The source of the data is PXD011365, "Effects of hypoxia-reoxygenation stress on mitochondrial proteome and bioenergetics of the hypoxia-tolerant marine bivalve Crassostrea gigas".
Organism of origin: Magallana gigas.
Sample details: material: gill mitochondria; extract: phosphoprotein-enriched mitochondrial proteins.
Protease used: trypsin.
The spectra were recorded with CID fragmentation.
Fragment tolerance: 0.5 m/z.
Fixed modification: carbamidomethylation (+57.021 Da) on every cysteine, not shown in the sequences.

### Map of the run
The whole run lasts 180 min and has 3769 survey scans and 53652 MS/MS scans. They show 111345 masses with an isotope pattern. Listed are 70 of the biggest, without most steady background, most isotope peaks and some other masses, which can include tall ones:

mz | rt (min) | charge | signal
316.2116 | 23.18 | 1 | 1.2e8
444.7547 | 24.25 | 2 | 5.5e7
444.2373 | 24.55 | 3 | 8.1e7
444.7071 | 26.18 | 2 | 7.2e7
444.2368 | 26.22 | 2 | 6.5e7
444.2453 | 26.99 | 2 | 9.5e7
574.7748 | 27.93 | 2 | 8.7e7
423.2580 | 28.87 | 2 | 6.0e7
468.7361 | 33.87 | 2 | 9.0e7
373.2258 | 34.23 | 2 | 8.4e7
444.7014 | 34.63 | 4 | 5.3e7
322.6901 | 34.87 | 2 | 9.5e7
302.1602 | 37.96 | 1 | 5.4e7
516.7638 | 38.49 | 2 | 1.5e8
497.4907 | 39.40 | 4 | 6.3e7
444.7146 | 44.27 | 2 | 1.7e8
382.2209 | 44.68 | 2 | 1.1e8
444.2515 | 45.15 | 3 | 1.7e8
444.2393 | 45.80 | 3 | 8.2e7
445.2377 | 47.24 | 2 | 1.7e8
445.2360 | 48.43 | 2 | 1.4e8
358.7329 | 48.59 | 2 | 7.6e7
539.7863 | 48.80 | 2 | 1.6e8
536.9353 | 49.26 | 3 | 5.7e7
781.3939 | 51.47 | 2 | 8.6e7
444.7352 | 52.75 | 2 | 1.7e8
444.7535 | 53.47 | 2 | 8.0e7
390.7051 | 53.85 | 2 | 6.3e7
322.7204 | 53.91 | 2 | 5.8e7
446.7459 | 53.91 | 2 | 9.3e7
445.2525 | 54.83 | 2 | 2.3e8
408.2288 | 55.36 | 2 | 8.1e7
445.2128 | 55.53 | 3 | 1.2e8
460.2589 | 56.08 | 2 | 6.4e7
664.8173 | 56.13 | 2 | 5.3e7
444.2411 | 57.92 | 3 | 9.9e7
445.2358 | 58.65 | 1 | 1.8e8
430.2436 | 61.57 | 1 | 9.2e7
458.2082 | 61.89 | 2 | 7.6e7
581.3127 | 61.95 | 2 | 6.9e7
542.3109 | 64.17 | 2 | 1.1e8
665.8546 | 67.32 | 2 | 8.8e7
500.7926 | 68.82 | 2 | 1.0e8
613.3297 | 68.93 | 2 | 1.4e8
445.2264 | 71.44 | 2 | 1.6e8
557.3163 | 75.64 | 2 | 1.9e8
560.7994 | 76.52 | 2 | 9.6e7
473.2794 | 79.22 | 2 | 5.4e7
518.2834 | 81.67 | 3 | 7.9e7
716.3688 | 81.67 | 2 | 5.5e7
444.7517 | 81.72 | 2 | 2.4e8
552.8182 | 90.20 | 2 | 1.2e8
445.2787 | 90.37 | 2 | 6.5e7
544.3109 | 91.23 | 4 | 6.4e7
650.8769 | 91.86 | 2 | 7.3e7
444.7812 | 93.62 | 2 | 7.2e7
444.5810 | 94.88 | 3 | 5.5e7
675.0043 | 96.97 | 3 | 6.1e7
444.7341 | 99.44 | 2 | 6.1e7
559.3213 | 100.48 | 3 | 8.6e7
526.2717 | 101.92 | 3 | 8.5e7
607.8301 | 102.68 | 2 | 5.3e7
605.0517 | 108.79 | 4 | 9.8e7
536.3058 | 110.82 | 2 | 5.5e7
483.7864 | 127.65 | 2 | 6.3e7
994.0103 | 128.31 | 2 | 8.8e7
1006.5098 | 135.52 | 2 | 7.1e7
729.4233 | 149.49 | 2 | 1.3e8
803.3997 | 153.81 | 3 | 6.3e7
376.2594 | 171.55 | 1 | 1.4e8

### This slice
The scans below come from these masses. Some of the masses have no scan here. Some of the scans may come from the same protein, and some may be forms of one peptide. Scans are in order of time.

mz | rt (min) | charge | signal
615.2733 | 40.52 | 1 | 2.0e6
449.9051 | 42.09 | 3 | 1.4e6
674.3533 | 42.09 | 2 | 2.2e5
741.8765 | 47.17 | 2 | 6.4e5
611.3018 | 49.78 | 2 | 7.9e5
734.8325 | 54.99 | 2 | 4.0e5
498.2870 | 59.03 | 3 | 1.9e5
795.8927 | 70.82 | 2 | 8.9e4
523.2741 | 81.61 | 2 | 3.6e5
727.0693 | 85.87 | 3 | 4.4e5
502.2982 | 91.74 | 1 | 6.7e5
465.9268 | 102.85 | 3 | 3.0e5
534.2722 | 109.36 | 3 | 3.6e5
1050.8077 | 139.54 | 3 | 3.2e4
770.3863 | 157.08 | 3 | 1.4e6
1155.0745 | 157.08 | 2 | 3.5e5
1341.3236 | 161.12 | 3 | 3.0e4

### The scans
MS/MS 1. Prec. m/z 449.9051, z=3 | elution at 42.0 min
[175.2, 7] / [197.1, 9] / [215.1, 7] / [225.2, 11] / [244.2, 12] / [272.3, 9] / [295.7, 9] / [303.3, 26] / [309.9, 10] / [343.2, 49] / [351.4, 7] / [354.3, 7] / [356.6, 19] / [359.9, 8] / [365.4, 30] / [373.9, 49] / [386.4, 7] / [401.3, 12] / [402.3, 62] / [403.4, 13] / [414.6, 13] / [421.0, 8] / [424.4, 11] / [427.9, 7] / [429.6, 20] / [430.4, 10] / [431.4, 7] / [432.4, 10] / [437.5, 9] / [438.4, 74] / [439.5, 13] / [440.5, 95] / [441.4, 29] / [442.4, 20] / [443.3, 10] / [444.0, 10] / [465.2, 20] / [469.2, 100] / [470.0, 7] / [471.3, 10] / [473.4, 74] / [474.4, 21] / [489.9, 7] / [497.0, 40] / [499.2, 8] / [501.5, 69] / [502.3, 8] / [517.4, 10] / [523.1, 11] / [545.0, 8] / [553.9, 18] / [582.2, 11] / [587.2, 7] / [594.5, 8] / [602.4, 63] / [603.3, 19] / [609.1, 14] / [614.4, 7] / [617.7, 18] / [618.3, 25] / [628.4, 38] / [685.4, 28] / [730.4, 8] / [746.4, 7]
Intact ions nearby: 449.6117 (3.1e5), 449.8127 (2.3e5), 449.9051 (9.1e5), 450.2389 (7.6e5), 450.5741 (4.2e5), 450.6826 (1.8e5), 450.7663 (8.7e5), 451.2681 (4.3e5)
Ranked matches:
* LKNDFQEAVQR 99%
Source protein: t-SNARE coiled-coil homology domain-containing protein (A0A8W8NCD9, Magallana gigas)
Peak annotations: 175.2 is y1, 225.2 is b2-NH3, 303.3 is y2, 309.9 is b5^2, 373.9 is b6^2, 402.3 is y3, 403.4 is y3 isotope, 438.4 is b7^2, 471.3 is b4, 473.4 is y4, 474.4 is y4 isotope, 497.0 is y8^2, 553.9 is y9^2, 602.4 is y5, 603.3 is y5 isotope, 730.4 is y6, 746.4 is b6

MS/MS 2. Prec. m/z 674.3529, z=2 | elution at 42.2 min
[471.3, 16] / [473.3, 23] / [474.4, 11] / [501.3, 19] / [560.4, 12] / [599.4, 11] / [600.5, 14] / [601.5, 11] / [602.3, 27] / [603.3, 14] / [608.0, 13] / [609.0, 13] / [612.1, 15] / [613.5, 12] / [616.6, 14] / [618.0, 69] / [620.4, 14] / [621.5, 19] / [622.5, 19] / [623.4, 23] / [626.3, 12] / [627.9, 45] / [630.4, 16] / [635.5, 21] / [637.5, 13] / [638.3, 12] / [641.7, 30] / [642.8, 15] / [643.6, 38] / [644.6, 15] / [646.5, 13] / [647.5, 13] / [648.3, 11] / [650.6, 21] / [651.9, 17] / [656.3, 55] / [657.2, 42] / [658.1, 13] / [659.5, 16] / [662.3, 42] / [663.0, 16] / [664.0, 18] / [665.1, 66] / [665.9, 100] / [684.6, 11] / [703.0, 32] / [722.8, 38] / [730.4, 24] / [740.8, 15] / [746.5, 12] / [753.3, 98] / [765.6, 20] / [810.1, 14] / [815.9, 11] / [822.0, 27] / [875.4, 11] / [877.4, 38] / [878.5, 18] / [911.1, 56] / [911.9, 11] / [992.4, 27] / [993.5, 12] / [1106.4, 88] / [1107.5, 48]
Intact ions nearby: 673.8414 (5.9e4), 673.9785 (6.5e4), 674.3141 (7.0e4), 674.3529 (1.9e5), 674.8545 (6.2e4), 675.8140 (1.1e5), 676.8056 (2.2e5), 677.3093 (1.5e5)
The same neutral mass as scan 1, at another charge and at about the same time. The peaks in common include that scan's b4, y4, y5 and y6.
Ranked matches:
* LKNDFQEAVQR 99%
Source protein: t-SNARE coiled-coil homology domain-containing protein (A0A8W8NCD9, Magallana gigas)
Peak annotations: 471.3 is b4, 473.3 is y4, 602.3 is y5, 603.3 is y5 isotope, 618.0 is y10^2, 665.1 is precursor-H2O^2, 730.4 is y6, 875.4 is b7, 877.4 is y7, 878.5 is y7 isotope, 992.4 is y8, 993.5 is y8 isotope, 1106.4 is y9, 1107.5 is y9 isotope

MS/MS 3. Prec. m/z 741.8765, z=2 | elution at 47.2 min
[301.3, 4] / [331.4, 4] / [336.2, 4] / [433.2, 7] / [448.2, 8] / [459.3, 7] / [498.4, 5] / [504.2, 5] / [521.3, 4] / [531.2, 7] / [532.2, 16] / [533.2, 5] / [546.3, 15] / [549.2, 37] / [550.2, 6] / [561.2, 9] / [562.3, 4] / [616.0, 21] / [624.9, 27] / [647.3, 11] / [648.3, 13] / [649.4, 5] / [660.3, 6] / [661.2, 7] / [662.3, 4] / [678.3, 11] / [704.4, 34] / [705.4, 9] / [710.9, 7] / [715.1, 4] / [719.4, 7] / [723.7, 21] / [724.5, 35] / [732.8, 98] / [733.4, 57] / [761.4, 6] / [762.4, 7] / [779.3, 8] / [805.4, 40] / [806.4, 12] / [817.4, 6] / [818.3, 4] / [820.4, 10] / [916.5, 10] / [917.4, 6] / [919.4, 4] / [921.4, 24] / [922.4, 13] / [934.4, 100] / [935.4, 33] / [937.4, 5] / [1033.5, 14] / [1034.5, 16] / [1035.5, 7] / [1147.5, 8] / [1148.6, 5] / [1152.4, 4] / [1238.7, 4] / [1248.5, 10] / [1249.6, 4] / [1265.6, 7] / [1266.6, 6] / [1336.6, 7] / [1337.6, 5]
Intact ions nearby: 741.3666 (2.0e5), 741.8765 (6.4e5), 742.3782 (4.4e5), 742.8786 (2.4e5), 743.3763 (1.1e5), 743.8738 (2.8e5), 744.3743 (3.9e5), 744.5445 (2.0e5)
Ranked matches:
* AYTNVETGTSQLAK 99%
Source protein: t-SNARE coiled-coil homology domain-containing protein (A0A8W8NCD9, Magallana gigas)
Peak annotations: 336.2 is b3, 433.2 is b4-NH3, 459.3 is y4, 521.3 is a5, 531.2 is b5-H2O, 532.2 is b5-NH3, 533.2 is b5-NH3 isotope, 546.3 is y5, 549.2 is b5, 550.2 is b5 isotope, 616.0 is y12-H2O^2, 624.9 is y12^2, 647.3 is y6, 660.3 is b6-H2O, 661.2 is b6-NH3, 678.3 is b6, 704.4 is y7, 705.4 is y7 isotope, 732.8 is precursor-H2O^2, 761.4 is b7-H2O, 762.4 is b7-NH3, 779.3 is b7, 805.4 is y8, 806.4 is y8 isotope, 916.5 is y9-H2O, 919.4 is b9-H2O, 934.4 is y9, 935.4 is y9 isotope, 937.4 is b9, 1033.5 is y10, 1147.5 is y11, 1148.6 is y11 isotope, 1152.4 is b11, 1248.5 is y12, 1249.6 is y12 isotope, 1265.6 is b12, 1266.6 is b12 isotope, 1336.6 is b13, 1337.6 is b13 isotope

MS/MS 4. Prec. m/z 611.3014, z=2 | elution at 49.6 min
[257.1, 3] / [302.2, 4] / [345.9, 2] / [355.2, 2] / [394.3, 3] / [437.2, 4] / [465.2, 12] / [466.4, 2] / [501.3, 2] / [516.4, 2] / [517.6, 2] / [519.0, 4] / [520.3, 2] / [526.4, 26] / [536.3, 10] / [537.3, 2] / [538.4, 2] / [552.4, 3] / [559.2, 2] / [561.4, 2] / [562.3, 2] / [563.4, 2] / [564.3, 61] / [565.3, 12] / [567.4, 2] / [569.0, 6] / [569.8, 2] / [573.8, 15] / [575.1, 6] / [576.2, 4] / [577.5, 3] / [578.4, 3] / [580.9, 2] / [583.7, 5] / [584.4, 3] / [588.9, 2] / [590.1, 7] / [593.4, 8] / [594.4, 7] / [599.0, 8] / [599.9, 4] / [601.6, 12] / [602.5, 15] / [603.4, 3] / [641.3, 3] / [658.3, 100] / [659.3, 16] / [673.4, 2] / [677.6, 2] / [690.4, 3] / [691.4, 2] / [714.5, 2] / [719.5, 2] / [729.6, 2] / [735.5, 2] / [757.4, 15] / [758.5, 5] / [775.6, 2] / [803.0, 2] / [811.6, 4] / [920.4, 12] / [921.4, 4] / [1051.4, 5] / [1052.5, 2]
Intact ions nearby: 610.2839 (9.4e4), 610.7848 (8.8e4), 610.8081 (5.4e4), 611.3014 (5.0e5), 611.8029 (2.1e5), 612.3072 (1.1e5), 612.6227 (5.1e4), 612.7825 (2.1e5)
Ranked matches:
* AVMYVPGNDQK 99%
Source protein: Citramalyl-CoA lyase, mitochondrial (A0A8W8JMY5, Magallana gigas)
Peak annotations: 257.1 is y2-H2O, 302.2 is b3, 437.2 is a4, 465.2 is b4, 466.4 is b4 isotope, 526.4 is y9^2, 536.3 is a5, 561.4 is y5, 564.3 is b5, 565.3 is b5 isotope, 602.5 is precursor-H2O^2, 641.3 is y6-NH3, 658.3 is y6, 659.3 is y6 isotope, 690.4 is a7, 757.4 is y7, 758.5 is y7 isotope, 920.4 is y8, 921.4 is y8 isotope

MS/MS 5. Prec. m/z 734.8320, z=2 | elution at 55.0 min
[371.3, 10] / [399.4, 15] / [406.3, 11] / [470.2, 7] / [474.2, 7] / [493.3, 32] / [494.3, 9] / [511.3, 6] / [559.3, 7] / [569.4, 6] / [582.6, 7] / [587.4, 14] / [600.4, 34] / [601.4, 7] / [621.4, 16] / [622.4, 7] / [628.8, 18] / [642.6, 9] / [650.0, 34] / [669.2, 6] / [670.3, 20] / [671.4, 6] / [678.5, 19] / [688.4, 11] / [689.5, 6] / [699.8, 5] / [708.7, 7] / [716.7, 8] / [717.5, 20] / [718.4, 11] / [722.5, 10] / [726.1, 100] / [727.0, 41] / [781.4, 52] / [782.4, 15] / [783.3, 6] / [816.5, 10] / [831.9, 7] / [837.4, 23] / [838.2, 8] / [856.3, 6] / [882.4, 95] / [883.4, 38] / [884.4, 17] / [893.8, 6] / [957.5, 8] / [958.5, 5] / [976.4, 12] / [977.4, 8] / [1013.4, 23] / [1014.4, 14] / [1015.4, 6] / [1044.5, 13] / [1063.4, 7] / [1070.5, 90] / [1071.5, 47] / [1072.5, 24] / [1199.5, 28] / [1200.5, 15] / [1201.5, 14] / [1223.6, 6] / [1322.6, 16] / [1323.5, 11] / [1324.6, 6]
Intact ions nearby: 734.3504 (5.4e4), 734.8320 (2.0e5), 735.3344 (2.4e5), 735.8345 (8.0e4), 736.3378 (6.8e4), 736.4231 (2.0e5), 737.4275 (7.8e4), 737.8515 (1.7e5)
Ranked matches:
* IGVEGMTCQSCVK 99%
Source protein: P-type Cu(+) transporter (CGI_10013657, K1PPD4, Magallana gigas)
Peak annotations: 371.3 is a4, 399.4 is b4, 406.3 is y3, 493.3 is y4, 494.3 is y4 isotope, 559.3 is a6, 569.4 is b6-H2O, 587.4 is b6, 600.4 is y10^2, 621.4 is y5, 622.4 is y5 isotope, 650.0 is y11^2, 670.3 is b7-H2O, 671.4 is b7-H2O isotope, 678.5 is y12^2, 688.4 is b7, 689.5 is b7 isotope, 726.1 is precursor-H2O^2, 781.4 is y6, 782.4 is y6 isotope, 882.4 is y7, 883.4 is y7 isotope, 976.4 is b9, 977.4 is b9 isotope, 1013.4 is y8, 1014.4 is y8 isotope, 1063.4 is b10, 1070.5 is y9, 1071.5 is y9 isotope, 1199.5 is y10, 1200.5 is y10 isotope, 1223.6 is b11, 1322.6 is b12, 1323.5 is b12 isotope

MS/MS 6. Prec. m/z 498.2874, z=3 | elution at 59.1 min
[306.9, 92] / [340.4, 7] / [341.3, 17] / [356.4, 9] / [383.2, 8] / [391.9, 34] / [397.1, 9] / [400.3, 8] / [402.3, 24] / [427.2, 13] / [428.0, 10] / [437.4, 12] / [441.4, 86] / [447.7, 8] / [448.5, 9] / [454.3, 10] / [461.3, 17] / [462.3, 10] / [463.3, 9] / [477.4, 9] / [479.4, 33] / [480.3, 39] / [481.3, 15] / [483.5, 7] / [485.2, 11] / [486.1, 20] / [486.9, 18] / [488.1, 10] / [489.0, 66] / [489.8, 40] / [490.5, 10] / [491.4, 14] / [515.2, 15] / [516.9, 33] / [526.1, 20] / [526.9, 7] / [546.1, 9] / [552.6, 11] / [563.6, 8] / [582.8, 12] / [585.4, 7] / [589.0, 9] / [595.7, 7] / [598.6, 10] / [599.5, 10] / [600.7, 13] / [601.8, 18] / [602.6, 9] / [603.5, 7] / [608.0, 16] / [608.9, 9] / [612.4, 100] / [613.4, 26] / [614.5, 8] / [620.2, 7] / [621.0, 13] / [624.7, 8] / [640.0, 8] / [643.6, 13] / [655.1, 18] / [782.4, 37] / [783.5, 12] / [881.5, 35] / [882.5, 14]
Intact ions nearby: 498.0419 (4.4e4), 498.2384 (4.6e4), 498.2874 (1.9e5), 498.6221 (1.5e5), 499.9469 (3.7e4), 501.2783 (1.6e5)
Ranked matches:
* (pyro)-QVIHPSHVPIVQR 85%
Source protein: Citramalyl-CoA lyase, mitochondrial (A0A8W8JMY5, Magallana gigas)
Peak annotations: 356.4 is y6^2, 391.9 is b7^2, 402.3 is y3, 441.4 is b8^2, 461.3 is b4, 489.8 is b9^2, 515.2 is y4, 516.9 is y9^2, 585.4 is y10^2, 612.4 is y5, 613.4 is y5 isotope, 782.4 is b7, 783.5 is b7 isotope, 881.5 is b8, 882.5 is b8 isotope

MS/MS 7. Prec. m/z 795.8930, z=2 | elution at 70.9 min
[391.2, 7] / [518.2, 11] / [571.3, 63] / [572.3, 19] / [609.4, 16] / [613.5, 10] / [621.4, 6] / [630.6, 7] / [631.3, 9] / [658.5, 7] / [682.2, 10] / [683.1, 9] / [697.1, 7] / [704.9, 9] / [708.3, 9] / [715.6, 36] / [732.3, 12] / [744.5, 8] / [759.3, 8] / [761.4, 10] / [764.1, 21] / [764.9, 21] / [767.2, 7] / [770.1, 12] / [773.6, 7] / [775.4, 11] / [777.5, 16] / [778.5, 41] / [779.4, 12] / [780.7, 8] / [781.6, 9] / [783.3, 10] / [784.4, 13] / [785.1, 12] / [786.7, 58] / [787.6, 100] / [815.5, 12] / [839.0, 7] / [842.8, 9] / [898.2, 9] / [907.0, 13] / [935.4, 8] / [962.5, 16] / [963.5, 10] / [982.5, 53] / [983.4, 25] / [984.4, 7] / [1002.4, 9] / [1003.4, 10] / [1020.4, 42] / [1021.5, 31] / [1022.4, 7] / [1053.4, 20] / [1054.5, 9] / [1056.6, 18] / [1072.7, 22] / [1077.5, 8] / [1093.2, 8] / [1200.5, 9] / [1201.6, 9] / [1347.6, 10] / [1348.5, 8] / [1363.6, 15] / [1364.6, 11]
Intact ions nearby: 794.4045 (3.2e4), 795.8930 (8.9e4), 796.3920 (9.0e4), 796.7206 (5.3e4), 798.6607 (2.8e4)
Ranked matches:
* VQYFAPQSVPDDPK 90%
Source protein: Anoctamin (CGI_10003562, K1PYR2, Magallana gigas)
Peak annotations: 391.2 is b3, 571.3 is y5, 572.3 is y5 isotope, 609.4 is b5, 682.2 is y12^2, 786.7 is precursor-H2O^2, 982.5 is y9, 983.4 is y9 isotope, 1002.4 is b9-H2O, 1003.4 is b9-NH3, 1020.4 is b9, 1021.5 is b9 isotope, 1053.4 is y10, 1054.5 is y10 isotope, 1200.5 is y11, 1347.6 is b12, 1348.5 is b12 isotope, 1363.6 is y12, 1364.6 is y12 isotope

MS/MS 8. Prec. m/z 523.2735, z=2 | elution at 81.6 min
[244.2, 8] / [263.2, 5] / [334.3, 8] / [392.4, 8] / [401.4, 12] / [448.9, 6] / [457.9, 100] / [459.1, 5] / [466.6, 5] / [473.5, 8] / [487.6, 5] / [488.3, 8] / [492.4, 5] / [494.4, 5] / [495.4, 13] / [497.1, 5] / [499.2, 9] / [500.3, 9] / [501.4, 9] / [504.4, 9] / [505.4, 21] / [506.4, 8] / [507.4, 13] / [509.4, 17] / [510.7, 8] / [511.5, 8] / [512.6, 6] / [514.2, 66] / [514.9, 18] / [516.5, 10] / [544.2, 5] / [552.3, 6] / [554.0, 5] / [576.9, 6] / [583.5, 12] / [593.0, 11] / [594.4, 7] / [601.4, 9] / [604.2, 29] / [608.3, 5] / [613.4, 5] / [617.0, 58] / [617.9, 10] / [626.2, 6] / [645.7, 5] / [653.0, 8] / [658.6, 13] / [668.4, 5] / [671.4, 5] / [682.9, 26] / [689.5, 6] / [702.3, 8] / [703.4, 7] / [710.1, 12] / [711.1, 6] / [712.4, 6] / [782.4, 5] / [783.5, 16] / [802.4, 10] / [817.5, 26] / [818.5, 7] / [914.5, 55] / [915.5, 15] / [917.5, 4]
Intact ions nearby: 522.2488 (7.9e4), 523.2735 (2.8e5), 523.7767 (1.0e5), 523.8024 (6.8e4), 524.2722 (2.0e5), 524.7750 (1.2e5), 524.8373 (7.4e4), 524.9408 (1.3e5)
Ranked matches:
* MPDTLMLPK 99%
Source protein: Citramalyl-CoA lyase, mitochondrial (A0A8W8JMY5, Magallana gigas)
Peak annotations: 244.2 is y2, 457.9 is y8^2, 488.3 is y4, 514.2 is precursor-H2O^2, 601.4 is y5, 671.4 is b6-H2O, 689.5 is b6, 702.3 is y6, 802.4 is b7, 817.5 is y7, 818.5 is y7 isotope, 914.5 is y8, 915.5 is y8 isotope

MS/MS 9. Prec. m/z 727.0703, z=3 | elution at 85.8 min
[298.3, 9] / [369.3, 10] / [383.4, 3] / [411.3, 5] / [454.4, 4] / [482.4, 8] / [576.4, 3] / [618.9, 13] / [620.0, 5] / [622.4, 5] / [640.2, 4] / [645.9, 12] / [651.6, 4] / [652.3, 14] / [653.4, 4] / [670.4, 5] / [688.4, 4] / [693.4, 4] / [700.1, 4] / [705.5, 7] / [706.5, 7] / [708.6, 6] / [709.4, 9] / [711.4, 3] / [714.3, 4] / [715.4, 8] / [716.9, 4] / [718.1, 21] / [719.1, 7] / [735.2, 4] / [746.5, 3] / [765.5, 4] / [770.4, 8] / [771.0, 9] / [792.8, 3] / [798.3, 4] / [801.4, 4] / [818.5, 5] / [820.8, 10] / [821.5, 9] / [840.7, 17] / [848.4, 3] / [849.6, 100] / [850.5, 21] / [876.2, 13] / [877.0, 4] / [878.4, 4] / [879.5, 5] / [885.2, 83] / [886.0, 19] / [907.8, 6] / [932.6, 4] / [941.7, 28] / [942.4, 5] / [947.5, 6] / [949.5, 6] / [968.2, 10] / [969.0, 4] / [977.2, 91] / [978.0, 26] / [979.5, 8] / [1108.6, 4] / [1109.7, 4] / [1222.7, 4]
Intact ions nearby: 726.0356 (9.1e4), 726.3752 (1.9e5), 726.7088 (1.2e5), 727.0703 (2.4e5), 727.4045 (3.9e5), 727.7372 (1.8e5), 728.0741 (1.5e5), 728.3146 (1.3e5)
Ranked matches:
* LIAIAGTAETSSEHPLASAIVK 99%
Source protein: P-type Cu(+) transporter (CGI_10013657, K1PPD4, Magallana gigas)
Peak annotations: 298.3 is b3, 411.3 is b4, 482.4 is b5, 576.4 is y11^2, 670.4 is y13^2, 693.4 is b8-H2O, 735.2 is y14^2, 770.4 is y15^2, 820.8 is y16^2, 840.7 is b9 or y17-H2O^2, 849.6 is y17^2, 885.2 is y18^2, 941.7 is b10 or y19^2, 977.2 is y20^2

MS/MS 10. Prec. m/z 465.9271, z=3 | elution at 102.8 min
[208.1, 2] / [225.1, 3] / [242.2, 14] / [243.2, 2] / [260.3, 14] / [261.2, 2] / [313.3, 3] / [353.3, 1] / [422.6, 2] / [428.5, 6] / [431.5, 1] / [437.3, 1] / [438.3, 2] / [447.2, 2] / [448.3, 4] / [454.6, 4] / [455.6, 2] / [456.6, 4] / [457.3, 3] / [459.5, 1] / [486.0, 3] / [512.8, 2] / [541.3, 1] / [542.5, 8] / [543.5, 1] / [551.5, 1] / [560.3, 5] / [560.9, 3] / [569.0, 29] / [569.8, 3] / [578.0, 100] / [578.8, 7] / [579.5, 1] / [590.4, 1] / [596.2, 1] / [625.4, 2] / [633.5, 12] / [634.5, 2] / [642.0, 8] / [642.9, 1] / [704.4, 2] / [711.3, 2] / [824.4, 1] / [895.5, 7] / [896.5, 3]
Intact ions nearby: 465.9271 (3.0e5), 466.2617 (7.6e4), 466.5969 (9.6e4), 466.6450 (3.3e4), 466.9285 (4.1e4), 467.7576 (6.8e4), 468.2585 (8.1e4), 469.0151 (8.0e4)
Ranked matches:
* LQAIDMVHIDLK 99%
Source protein: Citramalyl-CoA lyase, mitochondrial (A0A8W8JMY5, Magallana gigas)
Peak annotations: 225.1 is b2-NH3, 260.3 is y2, 486.0 is y8^2, 542.5 is y9^2, 569.0 is b10^2 or y10-H2O^2, 578.0 is y10^2, 642.0 is y11^2

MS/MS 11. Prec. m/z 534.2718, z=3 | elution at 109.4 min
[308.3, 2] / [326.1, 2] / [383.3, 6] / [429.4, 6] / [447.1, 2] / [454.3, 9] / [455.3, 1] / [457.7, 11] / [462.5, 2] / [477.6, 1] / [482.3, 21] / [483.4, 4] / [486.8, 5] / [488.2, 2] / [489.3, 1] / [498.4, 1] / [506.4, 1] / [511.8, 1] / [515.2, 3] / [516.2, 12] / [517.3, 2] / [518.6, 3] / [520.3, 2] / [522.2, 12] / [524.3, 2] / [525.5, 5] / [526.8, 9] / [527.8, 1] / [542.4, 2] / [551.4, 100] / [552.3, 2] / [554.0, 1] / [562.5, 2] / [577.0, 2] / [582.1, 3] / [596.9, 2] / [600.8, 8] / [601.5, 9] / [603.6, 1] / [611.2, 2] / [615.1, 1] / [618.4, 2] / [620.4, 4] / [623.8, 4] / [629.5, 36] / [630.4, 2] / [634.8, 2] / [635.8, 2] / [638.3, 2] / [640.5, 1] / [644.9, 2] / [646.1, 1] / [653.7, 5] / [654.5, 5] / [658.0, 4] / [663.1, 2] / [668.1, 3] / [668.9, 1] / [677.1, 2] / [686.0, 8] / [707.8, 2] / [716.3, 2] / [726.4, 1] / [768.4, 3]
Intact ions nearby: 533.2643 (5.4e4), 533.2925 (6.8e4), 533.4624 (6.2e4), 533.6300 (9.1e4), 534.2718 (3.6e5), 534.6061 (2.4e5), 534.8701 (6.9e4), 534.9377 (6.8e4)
Ranked matches:
* ETLGVEDFRPYFK 95%
Source protein: Peroxiredoxin-like 2A (A0A8W8LJ43, Magallana gigas)
Peak annotations: 429.4 is y6^2, 457.7 is y11^3, 482.3 is b5-H2O, 483.4 is b5-H2O isotope, 486.8 is y7^2, 524.3 is b9^2, 551.4 is y8^2, 600.8 is y9^2, 629.5 is y10^2, 686.0 is y11^2

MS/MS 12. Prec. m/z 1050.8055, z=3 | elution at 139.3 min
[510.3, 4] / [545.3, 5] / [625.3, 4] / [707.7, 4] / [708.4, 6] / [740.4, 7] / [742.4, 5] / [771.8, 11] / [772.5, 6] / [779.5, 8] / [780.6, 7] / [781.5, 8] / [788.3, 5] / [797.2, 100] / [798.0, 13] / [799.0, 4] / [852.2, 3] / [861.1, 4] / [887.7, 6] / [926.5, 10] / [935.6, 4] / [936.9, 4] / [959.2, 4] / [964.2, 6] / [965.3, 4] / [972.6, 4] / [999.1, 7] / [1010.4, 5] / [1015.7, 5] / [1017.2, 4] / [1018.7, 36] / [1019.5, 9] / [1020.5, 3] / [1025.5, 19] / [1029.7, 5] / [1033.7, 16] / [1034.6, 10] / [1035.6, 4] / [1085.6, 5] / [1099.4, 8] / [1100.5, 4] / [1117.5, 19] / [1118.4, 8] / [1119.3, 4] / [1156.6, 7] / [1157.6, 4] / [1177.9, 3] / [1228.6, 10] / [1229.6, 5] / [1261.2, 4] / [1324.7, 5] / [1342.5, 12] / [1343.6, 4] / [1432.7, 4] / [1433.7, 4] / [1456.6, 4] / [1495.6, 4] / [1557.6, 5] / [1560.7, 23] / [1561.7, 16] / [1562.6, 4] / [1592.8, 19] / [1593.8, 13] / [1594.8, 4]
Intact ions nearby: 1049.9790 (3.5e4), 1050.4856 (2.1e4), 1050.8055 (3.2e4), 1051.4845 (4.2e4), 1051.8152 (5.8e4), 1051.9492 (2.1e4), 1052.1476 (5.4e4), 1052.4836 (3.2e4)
Ranked matches: unidentified

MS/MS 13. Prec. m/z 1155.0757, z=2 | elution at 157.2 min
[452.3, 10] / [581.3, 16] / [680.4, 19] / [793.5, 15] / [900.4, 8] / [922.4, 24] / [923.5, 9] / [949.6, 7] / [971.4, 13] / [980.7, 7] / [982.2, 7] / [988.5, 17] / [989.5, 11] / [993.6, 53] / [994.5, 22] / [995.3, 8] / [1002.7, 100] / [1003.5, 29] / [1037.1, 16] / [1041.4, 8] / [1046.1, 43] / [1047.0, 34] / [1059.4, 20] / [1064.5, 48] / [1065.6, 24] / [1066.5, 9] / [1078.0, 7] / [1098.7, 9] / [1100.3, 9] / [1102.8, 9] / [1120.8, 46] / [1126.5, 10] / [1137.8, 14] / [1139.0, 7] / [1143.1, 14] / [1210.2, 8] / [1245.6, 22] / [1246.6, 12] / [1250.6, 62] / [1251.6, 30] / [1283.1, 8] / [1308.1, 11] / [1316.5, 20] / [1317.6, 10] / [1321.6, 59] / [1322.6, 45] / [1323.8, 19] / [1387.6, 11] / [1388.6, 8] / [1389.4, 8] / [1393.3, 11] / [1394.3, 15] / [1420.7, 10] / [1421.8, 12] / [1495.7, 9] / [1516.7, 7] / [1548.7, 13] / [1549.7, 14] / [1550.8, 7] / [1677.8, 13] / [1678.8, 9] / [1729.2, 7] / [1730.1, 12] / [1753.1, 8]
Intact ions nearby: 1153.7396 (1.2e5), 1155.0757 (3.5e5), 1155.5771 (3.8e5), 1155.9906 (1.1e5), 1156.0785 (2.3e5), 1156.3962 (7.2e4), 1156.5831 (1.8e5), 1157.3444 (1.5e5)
Ranked matches:
* AFSPTQEQVAWAAELVEAFSK 99%
Source protein: Citramalyl-CoA lyase, mitochondrial (A0A8W8JMY5, Magallana gigas)
Peak annotations: 452.3 is y4, 581.3 is y5, 680.4 is y6, 793.5 is y7, 922.4 is y8, 923.5 is y8 isotope, 971.4 is b9-NH3, 988.5 is b9, 989.5 is b9 isotope, 993.6 is y9, 994.5 is y9 isotope, 1002.7 is y18^2, 1037.1 is y19-H2O^2, 1041.4 is b10-H2O, 1046.1 is y19^2, 1059.4 is b10, 1064.5 is y10, 1065.6 is y10 isotope, 1245.6 is b11, 1246.6 is b11 isotope, 1250.6 is y11, 1251.6 is y11 isotope, 1316.5 is b12, 1317.6 is b12 isotope, 1321.6 is y12, 1322.6 is y12 isotope, 1387.6 is b13, 1388.6 is b13 isotope, 1420.7 is y13, 1516.7 is b14, 1548.7 is y14, 1549.7 is y14 isotope, 1677.8 is y15, 1678.8 is y15 isotope

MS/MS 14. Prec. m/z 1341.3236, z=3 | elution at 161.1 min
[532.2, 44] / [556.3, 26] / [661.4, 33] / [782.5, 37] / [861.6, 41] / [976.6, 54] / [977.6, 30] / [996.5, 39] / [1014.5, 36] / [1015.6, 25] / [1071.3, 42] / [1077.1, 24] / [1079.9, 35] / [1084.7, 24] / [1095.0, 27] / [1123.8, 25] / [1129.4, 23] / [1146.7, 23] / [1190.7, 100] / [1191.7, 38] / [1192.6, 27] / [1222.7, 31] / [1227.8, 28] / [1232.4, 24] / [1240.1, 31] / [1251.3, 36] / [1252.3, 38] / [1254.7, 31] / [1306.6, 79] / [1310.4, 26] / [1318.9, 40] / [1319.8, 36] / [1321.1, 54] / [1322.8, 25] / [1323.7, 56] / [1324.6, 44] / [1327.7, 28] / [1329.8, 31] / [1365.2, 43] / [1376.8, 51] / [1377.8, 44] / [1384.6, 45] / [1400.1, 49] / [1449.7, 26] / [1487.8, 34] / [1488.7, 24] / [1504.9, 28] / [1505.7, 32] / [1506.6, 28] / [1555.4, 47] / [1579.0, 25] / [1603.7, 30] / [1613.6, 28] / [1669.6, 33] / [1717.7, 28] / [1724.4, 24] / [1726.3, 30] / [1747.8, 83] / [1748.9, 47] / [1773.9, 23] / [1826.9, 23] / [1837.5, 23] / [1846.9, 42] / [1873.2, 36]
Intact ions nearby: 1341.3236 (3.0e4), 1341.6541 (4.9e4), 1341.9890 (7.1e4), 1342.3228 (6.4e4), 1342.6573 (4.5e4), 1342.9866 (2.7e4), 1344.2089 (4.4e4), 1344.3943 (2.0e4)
Ranked matches:
* QLESDILDVNEIFKDLATMVNEQGETIDSIEGNVDK 90%
Source protein: t-SNARE coiled-coil homology domain-containing protein (A0A8W8NCD9, Magallana gigas)
Peak annotations: 556.3 is b5-NH3, 661.4 is y6, 782.5 is b7-NH3, 861.6 is y8, 976.6 is y9, 977.6 is y9 isotope, 996.5 is b9-NH3, 1129.4 is b20-H2O^2, 1190.7 is y11, 1191.7 is y11 isotope, 1319.8 is y12, 1323.7 is b23^2, 1376.8 is y13, 1377.8 is y13 isotope, 1504.9 is y14, 1505.7 is y27^2, 1747.8 is y16, 1748.9 is y16 isotope, 1826.9 is y33^2, 1846.9 is y17

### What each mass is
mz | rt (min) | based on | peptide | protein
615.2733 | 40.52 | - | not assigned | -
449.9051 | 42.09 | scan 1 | LKNDFQEAVQR | t-SNARE coiled-coil homology domain-containing protein (A0A8W8NCD9)
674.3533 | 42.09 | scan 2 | LKNDFQEAVQR | t-SNARE coiled-coil homology domain-containing protein (A0A8W8NCD9)
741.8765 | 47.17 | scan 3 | AYTNVETGTSQLAK | t-SNARE coiled-coil homology domain-containing protein (A0A8W8NCD9)
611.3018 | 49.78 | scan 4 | AVMYVPGNDQK | Citramalyl-CoA lyase, mitochondrial (A0A8W8JMY5)
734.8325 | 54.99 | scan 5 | IGVEGMTCQSCVK | P-type Cu(+) transporter (K1PPD4)
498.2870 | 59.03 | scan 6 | (pyro)-QVIHPSHVPIVQR | Citramalyl-CoA lyase, mitochondrial (A0A8W8JMY5)
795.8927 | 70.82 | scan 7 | VQYFAPQSVPDDPK | Anoctamin (K1PYR2)
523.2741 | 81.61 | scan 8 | MPDTLMLPK | Citramalyl-CoA lyase, mitochondrial (A0A8W8JMY5)
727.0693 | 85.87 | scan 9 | LIAIAGTAETSSEHPLASAIVK | P-type Cu(+) transporter (K1PPD4)
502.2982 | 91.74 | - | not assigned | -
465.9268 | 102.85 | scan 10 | LQAIDMVHIDLK | Citramalyl-CoA lyase, mitochondrial (A0A8W8JMY5)
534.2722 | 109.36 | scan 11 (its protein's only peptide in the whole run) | ETLGVEDFRPYFK | Peroxiredoxin-like 2A (A0A8W8LJ43) (rests on one peptide)
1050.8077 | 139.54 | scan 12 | not assigned | -
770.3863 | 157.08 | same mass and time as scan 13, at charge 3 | AFSPTQEQVAWAAELVEAFSK | Citramalyl-CoA lyase, mitochondrial (A0A8W8JMY5)
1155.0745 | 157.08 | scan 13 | AFSPTQEQVAWAAELVEAFSK | Citramalyl-CoA lyase, mitochondrial (A0A8W8JMY5)
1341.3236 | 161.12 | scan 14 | QLESDILDVNEIFKDLATMVNEQGETIDSIEGNVDK | t-SNARE coiled-coil homology domain-containing protein (A0A8W8NCD9)

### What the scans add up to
- Scans 1, 2, 3 and 14: 3 peptides of t-SNARE coiled-coil homology domain-containing protein (A0A8W8NCD9, Magallana gigas). These scans cover residues 122-132 and 206-255 of its 291 residues.
- Scans 4, 6, 8, 10 and 13: 5 peptides of Citramalyl-CoA lyase, mitochondrial (A0A8W8JMY5, Magallana gigas). These scans cover residues 42-52, 124-132, 234-245 and 266-299 of its 338 residues.
- Scans 5 and 9: 2 peptides of P-type Cu(+) transporter (CGI_10013657, K1PPD4, Magallana gigas). These scans cover residues 246-258 and 1124-1145 of its 1542 residues.